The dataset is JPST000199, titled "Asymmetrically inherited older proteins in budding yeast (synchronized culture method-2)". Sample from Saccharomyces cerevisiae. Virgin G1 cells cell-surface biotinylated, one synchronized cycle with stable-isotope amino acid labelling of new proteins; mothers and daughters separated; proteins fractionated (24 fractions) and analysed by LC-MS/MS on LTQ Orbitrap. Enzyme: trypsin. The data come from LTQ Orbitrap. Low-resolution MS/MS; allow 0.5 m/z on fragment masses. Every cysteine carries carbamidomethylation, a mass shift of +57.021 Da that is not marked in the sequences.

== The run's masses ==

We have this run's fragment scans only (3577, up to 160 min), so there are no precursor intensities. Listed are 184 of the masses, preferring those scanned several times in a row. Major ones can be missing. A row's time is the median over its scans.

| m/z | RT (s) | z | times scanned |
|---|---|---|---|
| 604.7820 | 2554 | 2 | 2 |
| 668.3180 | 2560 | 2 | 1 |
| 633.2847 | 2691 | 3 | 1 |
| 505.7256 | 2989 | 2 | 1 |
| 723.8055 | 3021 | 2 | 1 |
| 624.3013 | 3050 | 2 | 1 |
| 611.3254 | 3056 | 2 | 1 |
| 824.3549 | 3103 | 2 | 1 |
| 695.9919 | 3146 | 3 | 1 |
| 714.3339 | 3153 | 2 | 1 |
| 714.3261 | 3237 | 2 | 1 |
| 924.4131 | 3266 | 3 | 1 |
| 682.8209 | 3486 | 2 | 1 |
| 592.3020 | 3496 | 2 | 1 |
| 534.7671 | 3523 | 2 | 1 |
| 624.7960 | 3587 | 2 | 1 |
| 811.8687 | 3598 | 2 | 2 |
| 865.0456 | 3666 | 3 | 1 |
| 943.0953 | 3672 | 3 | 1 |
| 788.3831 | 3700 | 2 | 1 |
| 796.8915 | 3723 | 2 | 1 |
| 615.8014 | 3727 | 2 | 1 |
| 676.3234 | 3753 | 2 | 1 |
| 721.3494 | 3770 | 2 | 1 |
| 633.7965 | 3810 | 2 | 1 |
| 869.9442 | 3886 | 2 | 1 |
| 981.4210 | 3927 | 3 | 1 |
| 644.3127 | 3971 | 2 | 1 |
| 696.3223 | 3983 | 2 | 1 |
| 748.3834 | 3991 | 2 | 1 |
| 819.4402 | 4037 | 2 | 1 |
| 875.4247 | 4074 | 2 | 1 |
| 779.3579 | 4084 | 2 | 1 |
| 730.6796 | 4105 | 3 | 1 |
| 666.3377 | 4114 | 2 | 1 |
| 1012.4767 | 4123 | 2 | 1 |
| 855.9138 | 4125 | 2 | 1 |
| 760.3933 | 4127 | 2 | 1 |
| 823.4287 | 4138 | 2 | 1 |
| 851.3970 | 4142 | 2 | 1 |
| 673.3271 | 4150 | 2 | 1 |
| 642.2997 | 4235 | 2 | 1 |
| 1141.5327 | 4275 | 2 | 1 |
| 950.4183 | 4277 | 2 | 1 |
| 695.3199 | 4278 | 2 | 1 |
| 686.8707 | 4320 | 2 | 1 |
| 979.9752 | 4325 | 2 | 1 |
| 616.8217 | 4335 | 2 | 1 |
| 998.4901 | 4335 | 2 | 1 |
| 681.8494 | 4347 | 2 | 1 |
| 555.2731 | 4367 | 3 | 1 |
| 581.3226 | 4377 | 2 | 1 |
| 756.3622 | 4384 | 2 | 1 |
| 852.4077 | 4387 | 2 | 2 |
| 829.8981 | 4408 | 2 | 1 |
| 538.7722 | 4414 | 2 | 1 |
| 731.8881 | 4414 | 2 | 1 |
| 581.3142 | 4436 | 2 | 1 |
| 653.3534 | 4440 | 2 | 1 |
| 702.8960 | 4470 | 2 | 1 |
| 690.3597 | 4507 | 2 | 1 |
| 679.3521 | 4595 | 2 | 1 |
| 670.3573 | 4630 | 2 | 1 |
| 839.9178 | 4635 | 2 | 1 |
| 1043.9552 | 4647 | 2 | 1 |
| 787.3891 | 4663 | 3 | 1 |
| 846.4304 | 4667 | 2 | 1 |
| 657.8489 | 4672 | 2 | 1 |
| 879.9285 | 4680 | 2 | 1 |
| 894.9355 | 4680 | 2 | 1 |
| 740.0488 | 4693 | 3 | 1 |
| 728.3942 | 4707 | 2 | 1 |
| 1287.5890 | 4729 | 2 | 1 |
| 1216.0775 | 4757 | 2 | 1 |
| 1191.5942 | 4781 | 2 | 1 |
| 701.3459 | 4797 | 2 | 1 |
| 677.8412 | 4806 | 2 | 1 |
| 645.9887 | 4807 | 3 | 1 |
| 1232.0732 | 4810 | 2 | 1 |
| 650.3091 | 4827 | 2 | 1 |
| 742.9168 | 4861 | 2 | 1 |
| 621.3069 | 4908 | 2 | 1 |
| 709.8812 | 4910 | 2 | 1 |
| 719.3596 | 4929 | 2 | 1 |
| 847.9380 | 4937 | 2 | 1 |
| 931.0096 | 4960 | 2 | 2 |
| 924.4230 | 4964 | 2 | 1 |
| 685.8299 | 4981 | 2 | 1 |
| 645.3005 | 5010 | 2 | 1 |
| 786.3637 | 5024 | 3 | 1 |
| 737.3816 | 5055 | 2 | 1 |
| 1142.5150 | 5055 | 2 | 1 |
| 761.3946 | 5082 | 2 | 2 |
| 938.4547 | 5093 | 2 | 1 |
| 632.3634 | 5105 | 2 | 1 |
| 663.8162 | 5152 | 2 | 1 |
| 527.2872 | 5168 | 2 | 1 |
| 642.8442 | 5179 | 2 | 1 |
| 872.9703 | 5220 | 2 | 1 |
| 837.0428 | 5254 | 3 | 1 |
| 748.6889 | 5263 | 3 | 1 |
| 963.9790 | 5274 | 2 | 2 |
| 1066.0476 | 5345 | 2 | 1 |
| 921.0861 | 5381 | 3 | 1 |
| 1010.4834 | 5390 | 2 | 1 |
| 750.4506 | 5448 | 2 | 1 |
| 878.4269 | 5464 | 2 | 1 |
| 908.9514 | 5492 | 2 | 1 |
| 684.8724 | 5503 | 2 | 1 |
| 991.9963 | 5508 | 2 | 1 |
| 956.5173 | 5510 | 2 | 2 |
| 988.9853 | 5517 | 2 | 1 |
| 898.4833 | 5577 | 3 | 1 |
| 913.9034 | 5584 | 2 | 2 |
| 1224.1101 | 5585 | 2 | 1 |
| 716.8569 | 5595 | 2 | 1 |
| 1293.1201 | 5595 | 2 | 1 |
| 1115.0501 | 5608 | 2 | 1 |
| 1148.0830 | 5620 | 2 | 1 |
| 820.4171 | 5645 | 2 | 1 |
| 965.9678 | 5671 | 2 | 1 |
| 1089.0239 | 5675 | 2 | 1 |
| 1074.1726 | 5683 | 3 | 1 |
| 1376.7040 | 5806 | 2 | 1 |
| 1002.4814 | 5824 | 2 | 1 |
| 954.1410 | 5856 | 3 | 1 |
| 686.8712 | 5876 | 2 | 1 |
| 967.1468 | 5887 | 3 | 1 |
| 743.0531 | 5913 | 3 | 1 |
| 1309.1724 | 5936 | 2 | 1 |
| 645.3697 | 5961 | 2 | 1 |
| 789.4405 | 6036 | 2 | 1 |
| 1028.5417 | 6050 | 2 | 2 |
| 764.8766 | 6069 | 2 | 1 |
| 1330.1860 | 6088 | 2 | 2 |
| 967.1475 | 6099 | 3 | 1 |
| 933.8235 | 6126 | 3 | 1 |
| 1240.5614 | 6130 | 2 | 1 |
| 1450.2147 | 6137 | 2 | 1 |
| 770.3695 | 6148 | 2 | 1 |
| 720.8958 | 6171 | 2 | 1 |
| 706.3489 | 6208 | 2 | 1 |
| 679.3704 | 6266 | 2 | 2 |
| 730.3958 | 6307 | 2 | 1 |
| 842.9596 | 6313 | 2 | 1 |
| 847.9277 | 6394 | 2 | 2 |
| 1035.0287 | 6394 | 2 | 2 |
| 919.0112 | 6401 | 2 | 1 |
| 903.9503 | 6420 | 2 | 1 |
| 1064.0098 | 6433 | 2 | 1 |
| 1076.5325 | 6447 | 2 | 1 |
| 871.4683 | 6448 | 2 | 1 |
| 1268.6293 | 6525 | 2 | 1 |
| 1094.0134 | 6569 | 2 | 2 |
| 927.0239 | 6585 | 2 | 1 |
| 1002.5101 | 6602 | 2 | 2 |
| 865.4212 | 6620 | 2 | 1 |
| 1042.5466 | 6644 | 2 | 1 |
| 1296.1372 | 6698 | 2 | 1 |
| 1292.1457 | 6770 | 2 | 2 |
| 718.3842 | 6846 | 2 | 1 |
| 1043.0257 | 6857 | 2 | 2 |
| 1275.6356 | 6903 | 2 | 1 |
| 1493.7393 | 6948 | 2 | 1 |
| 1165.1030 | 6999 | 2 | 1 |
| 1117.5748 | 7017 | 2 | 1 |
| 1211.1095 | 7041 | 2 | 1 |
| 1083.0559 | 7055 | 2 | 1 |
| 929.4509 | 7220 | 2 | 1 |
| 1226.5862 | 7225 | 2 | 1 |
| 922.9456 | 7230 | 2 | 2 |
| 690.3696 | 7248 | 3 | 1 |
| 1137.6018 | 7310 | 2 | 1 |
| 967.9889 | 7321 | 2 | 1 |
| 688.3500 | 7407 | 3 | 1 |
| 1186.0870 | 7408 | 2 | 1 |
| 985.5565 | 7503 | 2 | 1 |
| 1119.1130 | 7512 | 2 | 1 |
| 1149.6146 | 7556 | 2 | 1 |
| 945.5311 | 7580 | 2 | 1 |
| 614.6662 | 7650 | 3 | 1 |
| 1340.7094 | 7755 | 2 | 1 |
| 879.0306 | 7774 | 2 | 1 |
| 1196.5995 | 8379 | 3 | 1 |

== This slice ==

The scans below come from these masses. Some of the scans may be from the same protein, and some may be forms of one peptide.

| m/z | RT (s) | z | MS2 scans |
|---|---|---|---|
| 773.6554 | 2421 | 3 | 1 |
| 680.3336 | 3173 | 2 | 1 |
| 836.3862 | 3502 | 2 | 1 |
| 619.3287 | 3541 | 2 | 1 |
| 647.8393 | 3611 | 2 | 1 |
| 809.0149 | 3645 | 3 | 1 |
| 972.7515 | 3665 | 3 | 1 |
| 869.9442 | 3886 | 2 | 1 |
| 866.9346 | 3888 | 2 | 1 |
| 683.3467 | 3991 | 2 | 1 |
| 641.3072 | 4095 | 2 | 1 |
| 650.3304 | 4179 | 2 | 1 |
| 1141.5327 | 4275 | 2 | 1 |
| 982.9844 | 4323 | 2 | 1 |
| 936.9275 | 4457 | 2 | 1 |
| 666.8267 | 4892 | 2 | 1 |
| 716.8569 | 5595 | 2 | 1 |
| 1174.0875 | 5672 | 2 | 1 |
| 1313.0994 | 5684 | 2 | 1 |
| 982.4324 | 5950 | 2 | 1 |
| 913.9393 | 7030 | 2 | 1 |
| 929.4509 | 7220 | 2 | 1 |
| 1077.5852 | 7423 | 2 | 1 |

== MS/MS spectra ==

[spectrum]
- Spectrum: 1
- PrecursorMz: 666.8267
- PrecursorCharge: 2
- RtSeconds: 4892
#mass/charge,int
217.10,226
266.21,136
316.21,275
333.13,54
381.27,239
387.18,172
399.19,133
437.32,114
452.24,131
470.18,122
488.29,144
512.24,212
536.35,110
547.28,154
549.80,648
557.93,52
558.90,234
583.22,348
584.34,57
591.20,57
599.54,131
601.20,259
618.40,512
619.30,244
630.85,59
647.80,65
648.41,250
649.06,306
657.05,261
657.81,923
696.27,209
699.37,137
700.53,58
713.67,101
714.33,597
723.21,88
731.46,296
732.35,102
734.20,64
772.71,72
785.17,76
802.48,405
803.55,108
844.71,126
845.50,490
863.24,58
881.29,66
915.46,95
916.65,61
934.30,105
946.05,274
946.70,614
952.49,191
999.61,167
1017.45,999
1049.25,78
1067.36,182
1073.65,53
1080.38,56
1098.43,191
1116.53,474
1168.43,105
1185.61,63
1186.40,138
Assignments: {"y2 +LK(+6)": 266.21, "y3 +D": 381.27, "y4 +A": 452.24, "y5 +F": 599.54, "y6 +D": 714.33, "y7 +M": 845.50, "y8 +T": 946.70, "y9 +A": 1017.45, "y10 +V": 1116.53, "y10^2": 558.90, "b2 +SE": 217.10, "b3 +V": 316.21, "b4 +A": 387.18, "b5 +T": 488.29, "b7 +MD": 734.20, "b8 +F": 881.29, "b9 +A": 952.49, "b10 +D": 1067.36, "y9-H2O": 999.61, "b5-H2O": 470.18, "b6-H2O": 601.20, "b8-H2O": 863.24, "b9-H2O": 934.30, "b10-H2O": 1049.25, "precursor-H2O^2": 657.81}
Best hit: SEVATMDFADLK(+6) (firm)

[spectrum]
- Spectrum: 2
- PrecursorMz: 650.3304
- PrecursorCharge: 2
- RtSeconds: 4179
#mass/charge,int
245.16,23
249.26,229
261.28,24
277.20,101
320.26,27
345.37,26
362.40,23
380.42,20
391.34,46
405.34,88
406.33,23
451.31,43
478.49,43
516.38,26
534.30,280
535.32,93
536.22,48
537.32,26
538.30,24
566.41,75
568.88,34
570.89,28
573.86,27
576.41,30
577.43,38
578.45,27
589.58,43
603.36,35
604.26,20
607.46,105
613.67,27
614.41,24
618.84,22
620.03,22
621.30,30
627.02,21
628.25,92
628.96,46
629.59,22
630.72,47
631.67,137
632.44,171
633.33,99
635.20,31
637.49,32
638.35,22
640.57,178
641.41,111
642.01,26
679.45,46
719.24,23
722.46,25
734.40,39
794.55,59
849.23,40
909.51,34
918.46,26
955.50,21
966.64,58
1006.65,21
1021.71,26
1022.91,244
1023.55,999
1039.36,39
Assignments: {"y3 +LNK(+6)": 380.42, "y4 +A": 451.31, "y5 +D": 566.41, "y6 +I": 679.45, "y7 +D": 794.55, "y8 +D": 909.51, "y9 +G": 966.64, "y10 +G": 1023.55, "y11^2 +I": 568.88, "b2 +YI": 277.20, "b4 +GG": 391.34, "b6 +DD": 621.30, "b7 +I": 734.40, "y3-H2O": 362.40, "b6-H2O": 603.36, "a2 or y2-H2O": 249.26}
Best hit: YIGGDDIDALNK(+6) (firm)

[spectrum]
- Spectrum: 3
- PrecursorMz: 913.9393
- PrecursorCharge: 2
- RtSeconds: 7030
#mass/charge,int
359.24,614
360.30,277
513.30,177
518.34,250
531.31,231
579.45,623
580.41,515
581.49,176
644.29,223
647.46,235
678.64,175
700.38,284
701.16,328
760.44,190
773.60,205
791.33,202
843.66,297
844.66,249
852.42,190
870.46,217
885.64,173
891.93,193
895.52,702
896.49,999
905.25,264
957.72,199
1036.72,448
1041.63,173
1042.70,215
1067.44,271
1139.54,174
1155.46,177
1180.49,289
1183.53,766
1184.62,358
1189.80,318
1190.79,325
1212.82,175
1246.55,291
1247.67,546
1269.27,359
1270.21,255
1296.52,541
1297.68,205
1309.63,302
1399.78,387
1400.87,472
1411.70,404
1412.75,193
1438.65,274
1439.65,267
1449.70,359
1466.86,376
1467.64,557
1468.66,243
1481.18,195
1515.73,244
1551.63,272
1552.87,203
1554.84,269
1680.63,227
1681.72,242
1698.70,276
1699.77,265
Assignments: {"y4": 518.34, "y5 +E": 647.46, "y6 +L": 760.44, "y8 +EF": 1036.72, "y9 +F": 1183.53, "y10 +I": 1296.52, "y11 +D": 1411.70, "y14 +GDD": 1698.70, "b5": 531.31, "b6 +I": 644.29, "b7 +F": 791.33, "b9 +EF": 1067.44, "b10 +L": 1180.49, "b11 +E": 1309.63, "b12 +E": 1438.65, "b13 +L": 1551.63, "b14 +E": 1680.63, "b5-H2O": 513.30, "precursor-H2O^2": 905.25, "y9 M+1": 1184.62, "y10 M+1": 1297.68, "y11 M+1": 1412.75, "b12 M+1": 1439.65, "b14 M+1": 1681.72, "y14 M+1": 1699.77}
Best hit: KGDDDIFEFLEELEK (firm)

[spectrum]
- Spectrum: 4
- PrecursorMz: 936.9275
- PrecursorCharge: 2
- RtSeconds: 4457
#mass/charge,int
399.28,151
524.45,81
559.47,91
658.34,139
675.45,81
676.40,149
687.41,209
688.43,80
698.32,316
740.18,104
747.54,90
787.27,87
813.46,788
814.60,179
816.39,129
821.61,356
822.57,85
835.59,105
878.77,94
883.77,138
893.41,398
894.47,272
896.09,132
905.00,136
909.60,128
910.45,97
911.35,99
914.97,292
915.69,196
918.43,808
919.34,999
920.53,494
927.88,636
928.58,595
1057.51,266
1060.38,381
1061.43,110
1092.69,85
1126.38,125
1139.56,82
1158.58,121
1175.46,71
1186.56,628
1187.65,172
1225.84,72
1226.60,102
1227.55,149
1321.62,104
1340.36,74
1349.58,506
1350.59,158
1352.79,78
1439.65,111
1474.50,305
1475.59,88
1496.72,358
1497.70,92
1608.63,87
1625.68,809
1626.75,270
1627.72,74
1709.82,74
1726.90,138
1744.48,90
Assignments: {"y4": 524.45, "y5 +Y": 687.41, "y6 +E": 816.39, "y8 +DE": 1060.38, "y9 +D": 1175.46, "y12 +GIE": 1474.50, "b3 +RIE": 399.28, "b6 +GIE": 698.32, "b7 +D": 813.46, "b9 +DE": 1057.51, "b10 +E": 1186.56, "b11 +Y": 1349.58, "b11^2": 675.45, "b12 +F": 1496.72, "b13 +E": 1625.68, "b14 +T": 1726.90, "b8-NH3": 911.35, "b13-NH3": 1608.63, "b14-NH3": 1709.82, "a11": 1321.62, "precursor-H2O^2": 927.88, "y5 M+1": 688.43, "b7 M+1": 814.60, "y8 M+1": 1061.43, "b10 M+1": 1187.65, "b11 M+1": 1350.59, "y12 M+1": 1475.59, "b12 M+1": 1497.70, "b13 M+1": 1626.75}
Best hit: RIEGIEDDEEYFETK (firm)

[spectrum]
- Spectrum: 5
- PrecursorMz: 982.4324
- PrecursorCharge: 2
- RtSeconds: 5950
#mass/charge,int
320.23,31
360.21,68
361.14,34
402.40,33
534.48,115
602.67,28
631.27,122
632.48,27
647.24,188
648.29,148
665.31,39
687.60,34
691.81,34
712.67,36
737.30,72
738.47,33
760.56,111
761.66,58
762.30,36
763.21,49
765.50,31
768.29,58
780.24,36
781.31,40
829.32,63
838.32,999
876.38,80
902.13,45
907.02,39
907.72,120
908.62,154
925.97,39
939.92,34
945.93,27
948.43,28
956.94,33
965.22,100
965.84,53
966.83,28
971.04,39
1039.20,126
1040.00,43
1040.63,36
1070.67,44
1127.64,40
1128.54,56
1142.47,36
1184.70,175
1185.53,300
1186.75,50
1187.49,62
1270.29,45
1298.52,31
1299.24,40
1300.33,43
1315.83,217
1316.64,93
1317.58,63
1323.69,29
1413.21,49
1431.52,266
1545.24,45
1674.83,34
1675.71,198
Assignments: {"y6": 647.24, "y7 +I": 760.56, "y8 +F": 907.72, "y9 +Y": 1070.67, "y10 +G": 1127.64, "y11 +G": 1184.70, "y12 +M": 1315.83, "y15 +PFD": 1674.83, "y15^2": 838.32, "b6": 780.24, "y4-H2O": 402.40, "b5-H2O": 631.27, "b6-H2O": 762.30, "b8-H2O": 876.38, "y5 or b4": 534.48, "y7 M+1": 761.66, "y12 M+1": 1316.64}
Best hit: ECPFDMGGYFIINGSEK (firm)

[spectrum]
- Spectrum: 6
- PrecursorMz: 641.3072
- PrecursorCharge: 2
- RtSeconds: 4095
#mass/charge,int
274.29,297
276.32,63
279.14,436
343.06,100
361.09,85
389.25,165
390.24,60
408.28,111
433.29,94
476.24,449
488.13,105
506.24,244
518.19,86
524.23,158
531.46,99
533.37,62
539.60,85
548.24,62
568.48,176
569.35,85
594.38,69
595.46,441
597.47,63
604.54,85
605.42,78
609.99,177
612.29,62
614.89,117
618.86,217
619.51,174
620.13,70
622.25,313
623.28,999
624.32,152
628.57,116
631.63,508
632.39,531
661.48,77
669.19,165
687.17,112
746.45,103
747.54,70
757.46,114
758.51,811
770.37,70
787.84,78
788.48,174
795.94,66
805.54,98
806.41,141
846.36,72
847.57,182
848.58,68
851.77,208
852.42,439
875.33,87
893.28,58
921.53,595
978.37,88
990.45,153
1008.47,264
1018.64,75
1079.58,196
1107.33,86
Assignments: {"y5": 595.46, "y6 +Y": 758.51, "y7 +Y": 921.53, "y9 +GT": 1079.58, "b4": 361.09, "b5 +Y": 524.23, "b6 +Y": 687.17, "b5-H2O": 506.24, "precursor-H2O^2": 632.39}
Best hit: SDGTYYLSDVR(+6) (firm)

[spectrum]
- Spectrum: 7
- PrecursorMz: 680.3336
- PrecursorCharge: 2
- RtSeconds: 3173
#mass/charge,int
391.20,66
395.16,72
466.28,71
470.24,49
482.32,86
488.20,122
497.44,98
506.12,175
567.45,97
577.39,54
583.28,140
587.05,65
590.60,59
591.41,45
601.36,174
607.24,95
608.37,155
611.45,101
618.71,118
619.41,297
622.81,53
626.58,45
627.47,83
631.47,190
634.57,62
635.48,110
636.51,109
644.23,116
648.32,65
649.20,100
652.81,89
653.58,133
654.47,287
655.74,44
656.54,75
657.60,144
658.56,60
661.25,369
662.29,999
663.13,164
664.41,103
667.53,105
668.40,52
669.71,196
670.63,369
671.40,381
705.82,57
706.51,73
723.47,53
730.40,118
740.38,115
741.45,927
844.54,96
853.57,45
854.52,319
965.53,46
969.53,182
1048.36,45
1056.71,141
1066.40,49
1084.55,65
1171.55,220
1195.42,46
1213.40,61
Assignments: {"y3 +LEK(+6)": 395.16, "y4 +A": 466.28, "y5 +T": 567.45, "y6 +S": 654.47, "y7 +S": 741.45, "y8 +I": 854.52, "y9 +D": 969.53, "y10 +S": 1056.71, "y11 +D": 1171.55, "b4": 391.20, "b5 +D": 506.12, "b6 +I": 619.41, "b7 +S": 706.51, "b10 +STA": 965.53, "y7-H2O": 723.47, "b5-H2O": 488.20, "b6-H2O": 601.36, "precursor-H2O^2": 671.40}
Best hit: STDSDISSTALEK(+6) (firm)

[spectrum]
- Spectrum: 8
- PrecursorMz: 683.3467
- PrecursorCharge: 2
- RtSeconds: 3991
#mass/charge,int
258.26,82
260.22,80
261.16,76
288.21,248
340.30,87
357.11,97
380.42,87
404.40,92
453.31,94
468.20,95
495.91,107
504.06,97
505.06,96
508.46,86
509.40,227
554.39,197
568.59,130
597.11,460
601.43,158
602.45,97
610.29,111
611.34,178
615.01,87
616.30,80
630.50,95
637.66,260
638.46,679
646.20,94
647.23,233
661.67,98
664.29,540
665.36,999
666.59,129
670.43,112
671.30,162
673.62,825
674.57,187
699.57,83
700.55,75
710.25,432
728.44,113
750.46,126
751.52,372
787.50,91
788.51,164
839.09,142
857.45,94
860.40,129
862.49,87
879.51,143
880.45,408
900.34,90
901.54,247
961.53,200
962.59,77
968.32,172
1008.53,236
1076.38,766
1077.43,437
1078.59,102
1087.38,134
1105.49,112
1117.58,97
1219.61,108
Assignments: {"y3 +LNK(+6)": 380.42, "y4 +E": 509.40, "y5 +E": 638.46, "y6 +L": 751.52, "y7 +E": 880.45, "y8 +Q": 1008.53, "y9^2 +V": 554.39, "b6": 728.44, "b7 +E": 857.45, "y7-H2O": 862.49, "b3-H2O": 340.30, "b4-H2O": 468.20}
Best hit: EEVQELEELNK(+6) (tentative) or EEVQEIEELNK(+6) (tentative)

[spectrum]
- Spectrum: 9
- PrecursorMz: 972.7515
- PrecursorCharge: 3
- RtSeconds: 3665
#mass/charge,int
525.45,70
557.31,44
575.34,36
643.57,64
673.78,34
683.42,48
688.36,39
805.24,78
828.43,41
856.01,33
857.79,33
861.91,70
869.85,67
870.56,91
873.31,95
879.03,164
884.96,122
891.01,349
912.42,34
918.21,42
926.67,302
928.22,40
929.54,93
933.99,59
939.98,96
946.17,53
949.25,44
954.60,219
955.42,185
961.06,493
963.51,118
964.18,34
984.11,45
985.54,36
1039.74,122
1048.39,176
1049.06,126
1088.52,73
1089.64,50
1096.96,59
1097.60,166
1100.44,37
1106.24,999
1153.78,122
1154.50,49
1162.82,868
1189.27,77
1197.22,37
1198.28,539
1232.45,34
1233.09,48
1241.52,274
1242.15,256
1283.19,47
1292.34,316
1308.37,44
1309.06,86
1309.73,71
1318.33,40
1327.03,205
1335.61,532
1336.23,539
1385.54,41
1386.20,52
Assignments: {"y4": 525.45, "y7 +TED": 870.56, "y8 +D": 985.54, "y9 +D": 1100.44, "y15^2": 926.67, "y16^2 +D": 984.11, "y17^2 +E": 1048.39, "y18^2 +D": 1106.24, "y19^2 +I": 1162.82, "y20^2 +A": 1198.28, "y21^2 +S": 1241.52, "y22^2 +T": 1292.34, "y23^2 +S": 1335.61, "y23^3": 891.01, "y24^3 +F": 939.98, "b24^2": 1385.54, "b6-H2O": 575.34, "b7-H2O": 688.36, "y23-NH3^2 or y23-H2O^2": 1327.03}
Best hit: VFSTSAIDEDNENEHQDDTEDQIHK (firm)

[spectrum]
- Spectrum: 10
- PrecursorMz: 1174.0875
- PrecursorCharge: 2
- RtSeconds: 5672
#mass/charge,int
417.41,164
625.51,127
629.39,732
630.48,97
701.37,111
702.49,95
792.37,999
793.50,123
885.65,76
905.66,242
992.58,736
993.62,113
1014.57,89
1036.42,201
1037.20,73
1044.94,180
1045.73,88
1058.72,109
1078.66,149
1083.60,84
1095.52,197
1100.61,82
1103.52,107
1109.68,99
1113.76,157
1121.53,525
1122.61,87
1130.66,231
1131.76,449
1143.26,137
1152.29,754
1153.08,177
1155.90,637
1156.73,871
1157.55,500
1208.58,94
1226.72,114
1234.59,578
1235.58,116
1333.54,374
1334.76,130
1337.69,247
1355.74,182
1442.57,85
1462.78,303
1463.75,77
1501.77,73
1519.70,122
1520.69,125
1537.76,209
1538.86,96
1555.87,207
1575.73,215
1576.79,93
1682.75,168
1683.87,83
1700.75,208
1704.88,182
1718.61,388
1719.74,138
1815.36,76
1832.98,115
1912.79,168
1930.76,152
Assignments: {"y3 +ELR": 417.41, "y5 +PD": 629.39, "y6 +Y": 792.37, "y7 +I": 905.66, "y8 +S": 992.58, "y9 +E": 1121.53, "y10 +L": 1234.59, "y11 +V": 1333.54, "y12 +E": 1462.78, "y13 +L": 1575.73, "y14 +E": 1704.88, "y15 +Q": 1832.98, "y18^2 +EQK": 1109.68, "b7": 885.65, "b8 +E": 1014.57, "b9 +V": 1113.76, "b10 +L": 1226.72, "b11 +E": 1355.74, "b12 +S": 1442.57, "b13 +I": 1555.87, "b14 +Y": 1718.61, "b16 +PD": 1930.76, "y9-H2O": 1103.52, "b9-H2O": 1095.52, "b10-H2O": 1208.58, "b11-H2O": 1337.69, "b13-H2O": 1537.76, "b14-H2O": 1700.75, "b16-H2O": 1912.79, "y5 M+1": 630.48, "y6 M+1": 793.50, "y8 M+1": 993.62, "y9 M+1": 1122.61, "y10 M+1": 1235.58, "y12 M+1": 1463.75, "y13 M+1": 1576.79, "b14 M+1": 1719.74}
Best hit: EEQKQELEVLESIYPDELR (firm)

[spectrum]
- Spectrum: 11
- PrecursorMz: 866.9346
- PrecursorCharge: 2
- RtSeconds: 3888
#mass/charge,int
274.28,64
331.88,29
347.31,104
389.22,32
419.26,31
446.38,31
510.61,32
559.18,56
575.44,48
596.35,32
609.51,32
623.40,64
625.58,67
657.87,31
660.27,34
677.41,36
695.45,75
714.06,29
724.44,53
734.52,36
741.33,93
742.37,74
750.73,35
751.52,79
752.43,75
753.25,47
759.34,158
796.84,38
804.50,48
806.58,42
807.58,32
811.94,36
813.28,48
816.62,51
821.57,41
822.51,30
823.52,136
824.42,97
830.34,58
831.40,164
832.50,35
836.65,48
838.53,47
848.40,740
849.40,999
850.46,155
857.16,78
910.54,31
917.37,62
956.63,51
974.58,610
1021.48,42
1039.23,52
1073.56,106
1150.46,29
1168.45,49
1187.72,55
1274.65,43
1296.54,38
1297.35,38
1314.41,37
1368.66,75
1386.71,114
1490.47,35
Assignments: {"y3 +AEK": 347.31, "y4 +V": 446.38, "y5 +L": 559.18, "y9": 974.58, "y10 +V": 1073.56, "y11 +N": 1187.72, "y12 +S": 1274.65, "b6": 660.27, "b7 +V": 759.34, "b13": 1386.71, "y9-H2O": 956.63, "b7-H2O": 741.33, "b13-H2O": 1368.66}
Best hit: IEDTSNVGTEQLVAEK (firm)

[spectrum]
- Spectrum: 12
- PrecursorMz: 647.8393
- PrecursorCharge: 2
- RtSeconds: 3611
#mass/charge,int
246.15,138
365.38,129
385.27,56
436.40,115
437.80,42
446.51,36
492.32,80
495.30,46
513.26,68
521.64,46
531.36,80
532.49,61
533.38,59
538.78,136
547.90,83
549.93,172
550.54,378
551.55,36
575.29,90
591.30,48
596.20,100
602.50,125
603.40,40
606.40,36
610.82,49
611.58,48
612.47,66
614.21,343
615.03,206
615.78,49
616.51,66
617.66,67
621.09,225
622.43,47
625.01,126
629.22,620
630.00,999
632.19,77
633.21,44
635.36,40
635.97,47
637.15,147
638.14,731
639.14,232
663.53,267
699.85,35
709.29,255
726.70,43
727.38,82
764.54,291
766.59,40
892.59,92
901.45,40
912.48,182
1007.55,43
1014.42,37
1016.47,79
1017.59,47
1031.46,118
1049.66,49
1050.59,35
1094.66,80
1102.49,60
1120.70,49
Assignments: {"y3 +LAR(+6)": 365.38, "y4 +A": 436.40, "y5 +N": 550.54, "y6 +I": 663.53, "y7 +T": 764.54, "y8 +Q": 892.59, "y9 +D": 1007.55, "y10 +S": 1094.66, "y10^2": 547.90, "b5": 531.36, "b6 +T": 632.19, "b4-H2O": 385.27, "b5-H2O": 513.26, "b7-H2O": 727.38, "b9-H2O": 912.48, "y5 M+1": 551.55}
Best hit: EASDQTINALAR(+6) (firm)

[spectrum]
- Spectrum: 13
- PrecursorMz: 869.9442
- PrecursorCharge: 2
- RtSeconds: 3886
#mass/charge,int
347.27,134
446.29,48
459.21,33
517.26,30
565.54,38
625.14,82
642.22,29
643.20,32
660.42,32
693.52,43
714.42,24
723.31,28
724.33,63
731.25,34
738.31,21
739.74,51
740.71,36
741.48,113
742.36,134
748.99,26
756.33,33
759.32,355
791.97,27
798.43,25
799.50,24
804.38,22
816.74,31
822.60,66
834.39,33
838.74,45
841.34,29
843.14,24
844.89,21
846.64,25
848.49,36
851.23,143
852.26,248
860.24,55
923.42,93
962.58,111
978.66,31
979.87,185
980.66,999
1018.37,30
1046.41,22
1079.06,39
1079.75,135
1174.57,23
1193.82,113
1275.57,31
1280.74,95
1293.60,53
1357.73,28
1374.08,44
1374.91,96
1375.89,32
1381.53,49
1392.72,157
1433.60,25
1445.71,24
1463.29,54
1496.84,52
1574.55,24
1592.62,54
Against scan 11, the neutral mass is about 6.02 Da heavier. Recurring here: that scan's b6 and b7. Shifted by that mass: that scan's y5 to 565.54, y9 to 980.66, y10 to 1079.75, y11 to 1193.82, y12 to 1280.74.
Assignments: {"y5": 565.54, "y6 +Q": 693.52, "y7 +E": 822.60, "y8 +T": 923.42, "y9 +G": 980.66, "y10 +V": 1079.75, "y11 +N": 1193.82, "y12 +S": 1280.74, "y14 +DT": 1496.84, "y14^2": 748.99, "b4": 459.21, "b6 +SN": 660.42, "b7 +V": 759.32, "b10 +GTE": 1046.41, "b11 +Q": 1174.57, "y9-H2O": 962.58, "b6-H2O": 642.22, "b6-NH3": 643.20, "b7-H2O": 741.48, "b7-NH3": 742.36, "b8-H2O": 798.43}
Best hit: IEDTSNVGTEQLVAEK(+6) (firm)

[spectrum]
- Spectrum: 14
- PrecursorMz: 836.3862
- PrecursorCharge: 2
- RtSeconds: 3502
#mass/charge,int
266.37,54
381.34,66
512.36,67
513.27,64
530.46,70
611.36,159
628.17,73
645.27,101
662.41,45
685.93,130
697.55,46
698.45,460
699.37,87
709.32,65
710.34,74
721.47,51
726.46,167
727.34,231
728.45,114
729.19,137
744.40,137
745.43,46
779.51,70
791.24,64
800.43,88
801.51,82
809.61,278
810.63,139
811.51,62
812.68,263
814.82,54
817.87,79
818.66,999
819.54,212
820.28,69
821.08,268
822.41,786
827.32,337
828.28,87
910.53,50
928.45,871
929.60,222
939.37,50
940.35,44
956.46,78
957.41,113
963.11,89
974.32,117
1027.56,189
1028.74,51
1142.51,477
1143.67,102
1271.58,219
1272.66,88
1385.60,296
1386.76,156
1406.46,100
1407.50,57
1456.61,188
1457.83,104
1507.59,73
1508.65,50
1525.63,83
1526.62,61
Assignments: {"y2 +LK(+6)": 266.37, "y3 +D": 381.34, "y5 +TE": 611.36, "y6 +S": 698.45, "y8 +TE": 928.45, "y9 +V": 1027.56, "y10 +D": 1142.51, "y11 +E": 1271.58, "y12 +N": 1385.60, "y13 +A": 1456.61, "y14^2 +T": 779.51, "b6": 645.27, "b7 +V": 744.40, "b9 +TE": 974.32, "b13": 1406.46, "y8-H2O": 910.53, "b6-NH3": 628.17, "b7-NH3": 727.34, "b9-H2O": 956.46, "b9-NH3": 957.41, "y6 M+1": 699.37, "b7-NH3 M+1": 728.45, "b7 M+1": 745.43, "y8 M+1": 929.60, "y9 M+1": 1028.74, "y10 M+1": 1143.67, "y11 M+1": 1272.66, "y12 M+1": 1386.76, "b13 M+1": 1407.50}
Best hit: NTANEDVTESTEDLK(+6) (firm)

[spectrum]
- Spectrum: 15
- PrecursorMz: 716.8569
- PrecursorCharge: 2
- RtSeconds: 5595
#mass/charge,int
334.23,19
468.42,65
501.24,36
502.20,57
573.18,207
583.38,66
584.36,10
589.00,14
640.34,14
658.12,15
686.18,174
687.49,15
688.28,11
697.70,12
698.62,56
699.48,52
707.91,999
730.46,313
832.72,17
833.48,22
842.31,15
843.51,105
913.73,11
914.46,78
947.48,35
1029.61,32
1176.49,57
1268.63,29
Assignments: {"y4": 468.42, "y5 +D": 583.38, "y6 +F": 730.46, "y7 +I": 843.51, "y8 +A": 914.46, "y9 +D": 1029.61, "b4-H2O": 501.24, "b4-NH3": 502.20, "b5-NH3": 573.18, "b6-NH3": 686.18, "b7-NH3": 833.48, "b8-H2O": 947.48, "precursor-H2O^2": 707.91, "y5 M+1": 584.36}
Best hit: QQFDAIFDSLDK(+6) (firm)

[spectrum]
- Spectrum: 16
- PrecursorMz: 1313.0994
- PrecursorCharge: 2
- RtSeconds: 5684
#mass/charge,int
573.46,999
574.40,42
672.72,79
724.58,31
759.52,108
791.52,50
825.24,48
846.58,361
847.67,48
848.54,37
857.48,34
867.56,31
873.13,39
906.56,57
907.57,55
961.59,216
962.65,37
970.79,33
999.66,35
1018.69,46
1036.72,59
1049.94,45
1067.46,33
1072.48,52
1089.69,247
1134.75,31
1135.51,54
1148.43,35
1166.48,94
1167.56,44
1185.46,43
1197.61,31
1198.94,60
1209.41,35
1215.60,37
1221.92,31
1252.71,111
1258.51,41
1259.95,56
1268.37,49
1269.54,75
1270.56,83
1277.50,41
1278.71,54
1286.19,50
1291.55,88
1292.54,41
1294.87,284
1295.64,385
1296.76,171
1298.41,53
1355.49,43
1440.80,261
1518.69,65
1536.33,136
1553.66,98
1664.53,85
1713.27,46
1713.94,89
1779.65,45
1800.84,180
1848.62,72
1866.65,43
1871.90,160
Assignments: {"y5": 573.46, "y7 +SV": 759.52, "y8 +S": 846.58, "y9 +D": 961.59, "y10 +Q": 1089.69, "y11 +Y": 1252.71, "y13 +MG": 1440.80, "y14 +L": 1553.66, "y15 +C": 1713.94, "y15^2": 857.48, "y16 +S": 1800.84, "y17 +A": 1871.90, "b9": 1072.48, "b10 +L": 1185.46, "b14": 1664.53, "b15 +D": 1779.65, "b13-H2O": 1518.69, "y5 M+1": 574.40, "y8 M+1": 847.67, "y9 M+1": 962.65}
Best hit: IYDQSFASCLMGYQDSSVPSTIR (firm)

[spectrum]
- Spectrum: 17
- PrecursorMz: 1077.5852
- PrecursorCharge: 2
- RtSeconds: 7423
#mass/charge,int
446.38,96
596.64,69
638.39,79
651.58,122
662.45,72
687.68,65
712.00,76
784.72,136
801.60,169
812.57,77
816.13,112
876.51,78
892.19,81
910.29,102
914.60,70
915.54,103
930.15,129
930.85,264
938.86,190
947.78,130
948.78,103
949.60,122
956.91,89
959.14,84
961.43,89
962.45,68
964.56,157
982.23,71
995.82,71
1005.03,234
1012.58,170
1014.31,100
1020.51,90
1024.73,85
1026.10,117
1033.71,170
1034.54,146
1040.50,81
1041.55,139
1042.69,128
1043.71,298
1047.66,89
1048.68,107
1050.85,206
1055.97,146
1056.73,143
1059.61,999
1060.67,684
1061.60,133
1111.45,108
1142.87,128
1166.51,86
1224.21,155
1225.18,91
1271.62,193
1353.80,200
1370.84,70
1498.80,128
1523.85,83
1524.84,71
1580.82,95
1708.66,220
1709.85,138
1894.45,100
Assignments: {"y4": 446.38, "y6 +LQ": 687.68, "y7 +N": 801.60, "y8 +E": 930.85, "y9 +L": 1043.71, "y10 +V": 1142.87, "y11 +E": 1271.62, "y12 +V": 1370.84, "y13 +Q": 1498.80, "b10": 1012.58, "b11 +V": 1111.45, "b13 +LE": 1353.80, "b15 +NL": 1580.82, "b7-H2O": 638.39}
Best hit: EAAEAAIQVEVLENLQSVLK (firm)

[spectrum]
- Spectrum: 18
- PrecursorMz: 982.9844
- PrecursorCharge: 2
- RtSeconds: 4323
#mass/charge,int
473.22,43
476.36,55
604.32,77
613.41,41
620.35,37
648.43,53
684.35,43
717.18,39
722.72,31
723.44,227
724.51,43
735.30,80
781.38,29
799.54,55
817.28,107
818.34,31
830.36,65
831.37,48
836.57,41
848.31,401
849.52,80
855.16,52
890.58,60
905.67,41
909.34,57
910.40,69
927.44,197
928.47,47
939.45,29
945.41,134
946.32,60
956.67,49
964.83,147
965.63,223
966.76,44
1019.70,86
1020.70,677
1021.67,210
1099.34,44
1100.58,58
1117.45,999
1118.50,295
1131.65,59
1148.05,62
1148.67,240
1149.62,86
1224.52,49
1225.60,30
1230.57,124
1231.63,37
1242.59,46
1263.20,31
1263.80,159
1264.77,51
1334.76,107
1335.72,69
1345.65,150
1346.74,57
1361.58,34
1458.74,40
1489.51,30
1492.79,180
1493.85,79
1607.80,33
Assignments: {"y6": 723.44, "y7 +I": 836.57, "y9 +PS": 1020.70, "y10 +Q": 1148.67, "y11 +D": 1263.80, "y12 +A": 1334.76, "y14 +GT": 1492.79, "y15 +D": 1607.80, "y17^2 +AT": 890.58, "b5": 473.22, "b9": 817.28, "b10 +Q": 945.41, "b13 +PSI": 1242.59, "y10-NH3": 1131.65, "b7-H2O": 613.41, "b8-H2O": 684.35, "b10-H2O": 927.44, "b13-H2O": 1224.52, "y6 M+1": 724.51, "b9 M+1": 818.34, "b10 M+1": 946.32, "y9 M+1": 1021.67, "y10 M+1": 1149.62, "y11 M+1": 1264.77, "y12 M+1": 1335.72, "y14 M+1": 1493.85}
Best hit: GQATDGTADQPSILQEATR(+6) (firm)

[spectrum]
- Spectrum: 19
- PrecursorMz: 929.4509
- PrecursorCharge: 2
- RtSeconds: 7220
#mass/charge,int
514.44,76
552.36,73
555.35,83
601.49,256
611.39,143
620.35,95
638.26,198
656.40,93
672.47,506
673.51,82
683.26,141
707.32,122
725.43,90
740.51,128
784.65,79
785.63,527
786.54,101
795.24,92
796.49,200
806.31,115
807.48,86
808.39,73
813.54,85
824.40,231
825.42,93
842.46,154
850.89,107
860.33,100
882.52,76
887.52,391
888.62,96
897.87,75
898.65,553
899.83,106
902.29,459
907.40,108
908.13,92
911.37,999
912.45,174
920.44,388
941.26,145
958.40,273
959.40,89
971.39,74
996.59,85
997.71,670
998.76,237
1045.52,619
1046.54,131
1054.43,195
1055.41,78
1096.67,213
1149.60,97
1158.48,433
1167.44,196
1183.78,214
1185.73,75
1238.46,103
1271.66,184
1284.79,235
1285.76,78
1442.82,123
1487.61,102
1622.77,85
Assignments: {"y5": 611.39, "y6 +E": 740.51, "y7 +F": 887.52, "y8 +A": 958.40, "y9 +S": 1045.52, "y10 +L": 1158.48, "y11 +I": 1271.66, "y13 +SE": 1487.61, "b7": 813.54, "b9 +SA": 971.39, "y9-H2O^2": 514.44, "b6-NH3": 683.26, "b7-NH3": 796.49, "b8-H2O": 882.52, "b14-H2O": 1622.77, "a6": 672.47, "precursor-H2O^2": 920.44, "y7 M+1": 888.62, "y8 M+1": 959.40, "y9 M+1": 1046.54}
Best hit: QELSEILSAFEFMDAK (firm)

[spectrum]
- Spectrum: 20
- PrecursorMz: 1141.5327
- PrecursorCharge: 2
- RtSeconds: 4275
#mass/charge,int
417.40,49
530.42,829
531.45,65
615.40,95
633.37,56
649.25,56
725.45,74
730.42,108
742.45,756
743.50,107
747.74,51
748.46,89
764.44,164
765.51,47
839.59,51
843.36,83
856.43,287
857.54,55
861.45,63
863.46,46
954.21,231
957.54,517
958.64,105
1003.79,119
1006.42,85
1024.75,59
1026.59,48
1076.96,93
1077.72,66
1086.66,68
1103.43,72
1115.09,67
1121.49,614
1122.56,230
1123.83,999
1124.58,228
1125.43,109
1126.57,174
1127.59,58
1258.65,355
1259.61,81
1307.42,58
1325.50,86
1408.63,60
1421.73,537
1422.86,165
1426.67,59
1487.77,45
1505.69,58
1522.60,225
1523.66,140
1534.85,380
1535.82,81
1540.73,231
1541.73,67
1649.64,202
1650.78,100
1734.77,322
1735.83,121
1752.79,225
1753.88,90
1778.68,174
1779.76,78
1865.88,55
Assignments: {"y3 +QNR": 417.40, "y4 +L": 530.42, "y6 +PD": 742.45, "y7 +N": 856.43, "y8 +T": 957.54, "y9 +E": 1086.66, "y11 +DG": 1258.65, "y12 +Y": 1421.73, "y13 +I": 1534.85, "y16^2 +KED": 954.21, "y17^2 +V": 1003.79, "y18^2 +F": 1076.96, "b5": 633.37, "b6 +D": 748.46, "b7 +I": 861.45, "b8 +Y": 1024.75, "b11 +DGE": 1325.50, "b12 +T": 1426.67, "b13 +N": 1540.73, "b15 +PD": 1752.79, "b16 +L": 1865.88, "y6-NH3": 725.45, "y7-NH3": 839.59, "y10-NH3": 1126.57, "b5-H2O": 615.40, "b6-H2O": 730.42, "b7-H2O": 843.36, "b8-H2O": 1006.42, "b9-H2O": 1121.49, "b12-H2O": 1408.63, "b15-H2O": 1734.77, "y4 M+1": 531.45, "y6 M+1": 743.50, "y7 M+1": 857.54, "y8 M+1": 958.64, "y10-NH3 M+1": 1127.59, "y11 M+1": 1259.61, "y12 M+1": 1422.86, "y13 M+1": 1535.82, "b13 M+1": 1541.73, "b15 M+1": 1753.88}
Best hit: EFVKEDIYDGETNPDLQNR (firm)

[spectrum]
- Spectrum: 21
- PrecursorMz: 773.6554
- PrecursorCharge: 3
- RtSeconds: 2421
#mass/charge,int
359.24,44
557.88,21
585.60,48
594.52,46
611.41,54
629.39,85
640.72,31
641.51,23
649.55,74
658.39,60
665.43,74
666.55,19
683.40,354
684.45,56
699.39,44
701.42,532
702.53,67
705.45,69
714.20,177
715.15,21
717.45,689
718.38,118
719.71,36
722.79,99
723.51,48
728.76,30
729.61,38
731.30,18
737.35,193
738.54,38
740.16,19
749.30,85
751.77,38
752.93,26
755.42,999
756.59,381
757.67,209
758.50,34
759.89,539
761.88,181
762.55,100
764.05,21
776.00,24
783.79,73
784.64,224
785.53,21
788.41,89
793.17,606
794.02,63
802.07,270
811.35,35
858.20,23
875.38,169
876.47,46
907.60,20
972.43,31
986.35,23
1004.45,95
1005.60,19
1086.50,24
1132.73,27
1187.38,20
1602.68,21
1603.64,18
Assignments: {"y6": 717.45, "y6^2": 359.24, "y7 +A": 788.41, "y8 +S": 875.38, "y9 +E": 1004.45, "y10 +Q": 1132.73, "b8": 972.43, "b9 +N": 1086.50, "b10 +T": 1187.38, "b10^2": 594.52, "b11^2 +Q": 658.39, "b12^2 +E": 722.79, "b14 +SA": 1602.68, "b14^2": 802.07, "b16^2 +PN": 907.60, "y6-H2O": 699.39, "y10-H2O^2": 557.88, "y12-H2O^2": 665.43, "b14-H2O^2": 793.17, "b12-H2O^2 or b12-NH3^2": 714.20, "y6 M+1": 718.38, "y8 M+1": 876.47, "y9 M+1": 1005.60, "b14 M+1": 1603.64}
Best hit: DFHNENTNNTQESAPNTDDR (firm)

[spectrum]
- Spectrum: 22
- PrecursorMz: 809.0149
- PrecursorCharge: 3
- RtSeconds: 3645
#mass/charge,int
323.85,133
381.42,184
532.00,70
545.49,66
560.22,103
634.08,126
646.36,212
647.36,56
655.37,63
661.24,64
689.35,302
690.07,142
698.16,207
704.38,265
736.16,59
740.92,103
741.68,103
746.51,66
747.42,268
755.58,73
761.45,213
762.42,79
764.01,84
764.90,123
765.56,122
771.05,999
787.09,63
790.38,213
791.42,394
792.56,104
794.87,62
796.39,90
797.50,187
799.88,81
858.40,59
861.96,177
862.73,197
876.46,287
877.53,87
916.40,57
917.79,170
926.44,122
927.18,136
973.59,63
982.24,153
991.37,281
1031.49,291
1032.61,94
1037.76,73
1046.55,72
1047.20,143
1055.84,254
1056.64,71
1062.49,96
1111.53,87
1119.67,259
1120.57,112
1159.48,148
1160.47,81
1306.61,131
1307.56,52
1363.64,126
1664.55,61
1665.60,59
Assignments: {"y4": 545.49, "y5 +T": 646.36, "y5^2": 323.85, "y6 +D": 761.45, "y6^2": 381.42, "y7 +D": 876.46, "y8 +W": 1062.49, "y8^2": 532.00, "y9 +G": 1119.67, "y9^2": 560.22, "y10^2 +F": 634.08, "y11^2 +Q": 698.16, "y12^2 +D": 755.58, "y14^2 +GR": 861.96, "y15^2 +E": 926.44, "y16^2 +E": 991.37, "y16^3": 661.24, "y17^2 +E": 1055.84, "y17^3": 704.38, "y19^3 +AE": 771.05, "b8": 916.40, "b9 +D": 1031.49, "b10 +Q": 1159.48, "b11 +F": 1306.61, "b12 +G": 1363.64, "b14 +WD": 1664.55, "y7-H2O": 858.40, "y12-H2O^2": 746.51, "y17-H2O^2": 1046.55, "y5 M+1": 647.36, "y6 M+1": 762.42, "y7 M+1": 877.53, "b9 M+1": 1032.61, "y9 M+1": 1120.57, "b10 M+1": 1160.47, "b11 M+1": 1307.56, "b14 M+1": 1665.60}
Best hit: DAEEEEGRDQFGWDDTQNKR (firm)

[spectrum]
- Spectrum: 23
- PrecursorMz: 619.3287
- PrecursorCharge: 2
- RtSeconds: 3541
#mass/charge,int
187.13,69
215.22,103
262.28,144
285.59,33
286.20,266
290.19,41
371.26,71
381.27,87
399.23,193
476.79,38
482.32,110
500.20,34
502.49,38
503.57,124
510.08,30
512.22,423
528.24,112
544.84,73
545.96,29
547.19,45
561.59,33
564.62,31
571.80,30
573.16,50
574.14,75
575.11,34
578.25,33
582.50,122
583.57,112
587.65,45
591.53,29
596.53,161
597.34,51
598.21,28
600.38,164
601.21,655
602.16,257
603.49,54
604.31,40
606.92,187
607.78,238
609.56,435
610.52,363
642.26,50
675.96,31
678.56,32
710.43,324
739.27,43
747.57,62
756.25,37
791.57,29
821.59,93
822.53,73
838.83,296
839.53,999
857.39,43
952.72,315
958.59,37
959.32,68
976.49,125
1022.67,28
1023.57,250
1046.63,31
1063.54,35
Assignments: {"y4": 482.32, "y5 +N": 596.53, "y6 +N": 710.43, "y7 +E": 839.53, "y8 +I": 952.72, "y8^2": 476.79, "y9 +A": 1023.57, "y9^2": 512.22, "b2 +DV": 215.22, "b3 +A": 286.20, "b4 +I": 399.23, "b5 +E": 528.24, "b6 +N": 642.26, "b7 +N": 756.25, "b8 +T": 857.39, "y9-H2O^2": 503.57, "a2": 187.13, "a4": 371.26, "y3 or b4-H2O": 381.27, "y5 M+1": 597.34}
Best hit: DVAIENNTLSR(+6) (firm)

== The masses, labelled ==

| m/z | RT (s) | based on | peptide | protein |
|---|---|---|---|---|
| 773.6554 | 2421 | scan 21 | DFHNENTNNTQESAPNTDDR | SEC16 |
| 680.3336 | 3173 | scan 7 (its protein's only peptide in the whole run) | STDSDISSTALEK(+6) | UBP14 (rests on one peptide) |
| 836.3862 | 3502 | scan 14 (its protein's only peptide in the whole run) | NTANEDVTESTEDLK(+6) | AVL9 (rests on one peptide) |
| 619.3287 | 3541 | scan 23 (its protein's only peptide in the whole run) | DVAIENNTLSR(+6) | RRP43 (rests on one peptide) |
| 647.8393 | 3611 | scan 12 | EASDQTINALAR(+6) | YKR018C (or a close relative) |
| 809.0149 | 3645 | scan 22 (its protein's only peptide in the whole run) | DAEEEEGRDQFGWDDTQNKR | BOI1 (rests on one peptide) |
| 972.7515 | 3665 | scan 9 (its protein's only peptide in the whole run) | VFSTSAIDEDNENEHQDDTEDQIHK | TGL1 (rests on one peptide) |
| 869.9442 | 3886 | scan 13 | IEDTSNVGTEQLVAEK(+6) | ISW1 |
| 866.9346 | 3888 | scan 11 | IEDTSNVGTEQLVAEK | ISW1 |
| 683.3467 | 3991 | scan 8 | EEVQELEELNK(+6) (I or L uncertain) | HSC82 (or a close relative) |
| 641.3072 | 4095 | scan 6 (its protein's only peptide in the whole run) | SDGTYYLSDVR(+6) | HXT2 (rests on one peptide) |
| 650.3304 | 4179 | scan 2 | YIGGDDIDALNK(+6) | SEC16 |
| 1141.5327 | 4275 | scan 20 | EFVKEDIYDGETNPDLQNR | AIM9 |
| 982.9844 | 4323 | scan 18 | GQATDGTADQPSILQEATR(+6) | RTT106 |
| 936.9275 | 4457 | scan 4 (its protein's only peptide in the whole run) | RIEGIEDDEEYFETK | YOR238W (rests on one peptide) |
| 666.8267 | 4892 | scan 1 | SEVATMDFADLK(+6) | AIM9 |
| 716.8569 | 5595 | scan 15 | QQFDAIFDSLDK(+6) | EDE1 |
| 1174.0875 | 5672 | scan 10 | EEQKQELEVLESIYPDELR | GIR2 |
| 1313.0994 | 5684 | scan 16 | IYDQSFASCLMGYQDSSVPSTIR | EMP47 |
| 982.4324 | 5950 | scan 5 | ECPFDMGGYFIINGSEK | RPB2 |
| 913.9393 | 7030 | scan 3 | KGDDDIFEFLEELEK | MTC1 |
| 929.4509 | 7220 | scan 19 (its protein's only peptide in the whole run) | QELSEILSAFEFMDAK | DLD2 (rests on one peptide) |
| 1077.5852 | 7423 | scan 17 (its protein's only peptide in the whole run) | EAAEAAIQVEVLENLQSVLK | ATP16 (rests on one peptide) |

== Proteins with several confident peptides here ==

- Scans 1 and 20: 2 peptides of Altered inheritance of mitochondria protein 9, mitochondrial (AIM9, P40053). These scans cover residues 186-197 and 287-305 of its 627 residues.
- Scans 2 and 21: 2 peptides of COPII coat assembly protein SEC16 (SEC16, P48415). These scans cover residues 326-345 and 1416-1427 of its 2195 residues.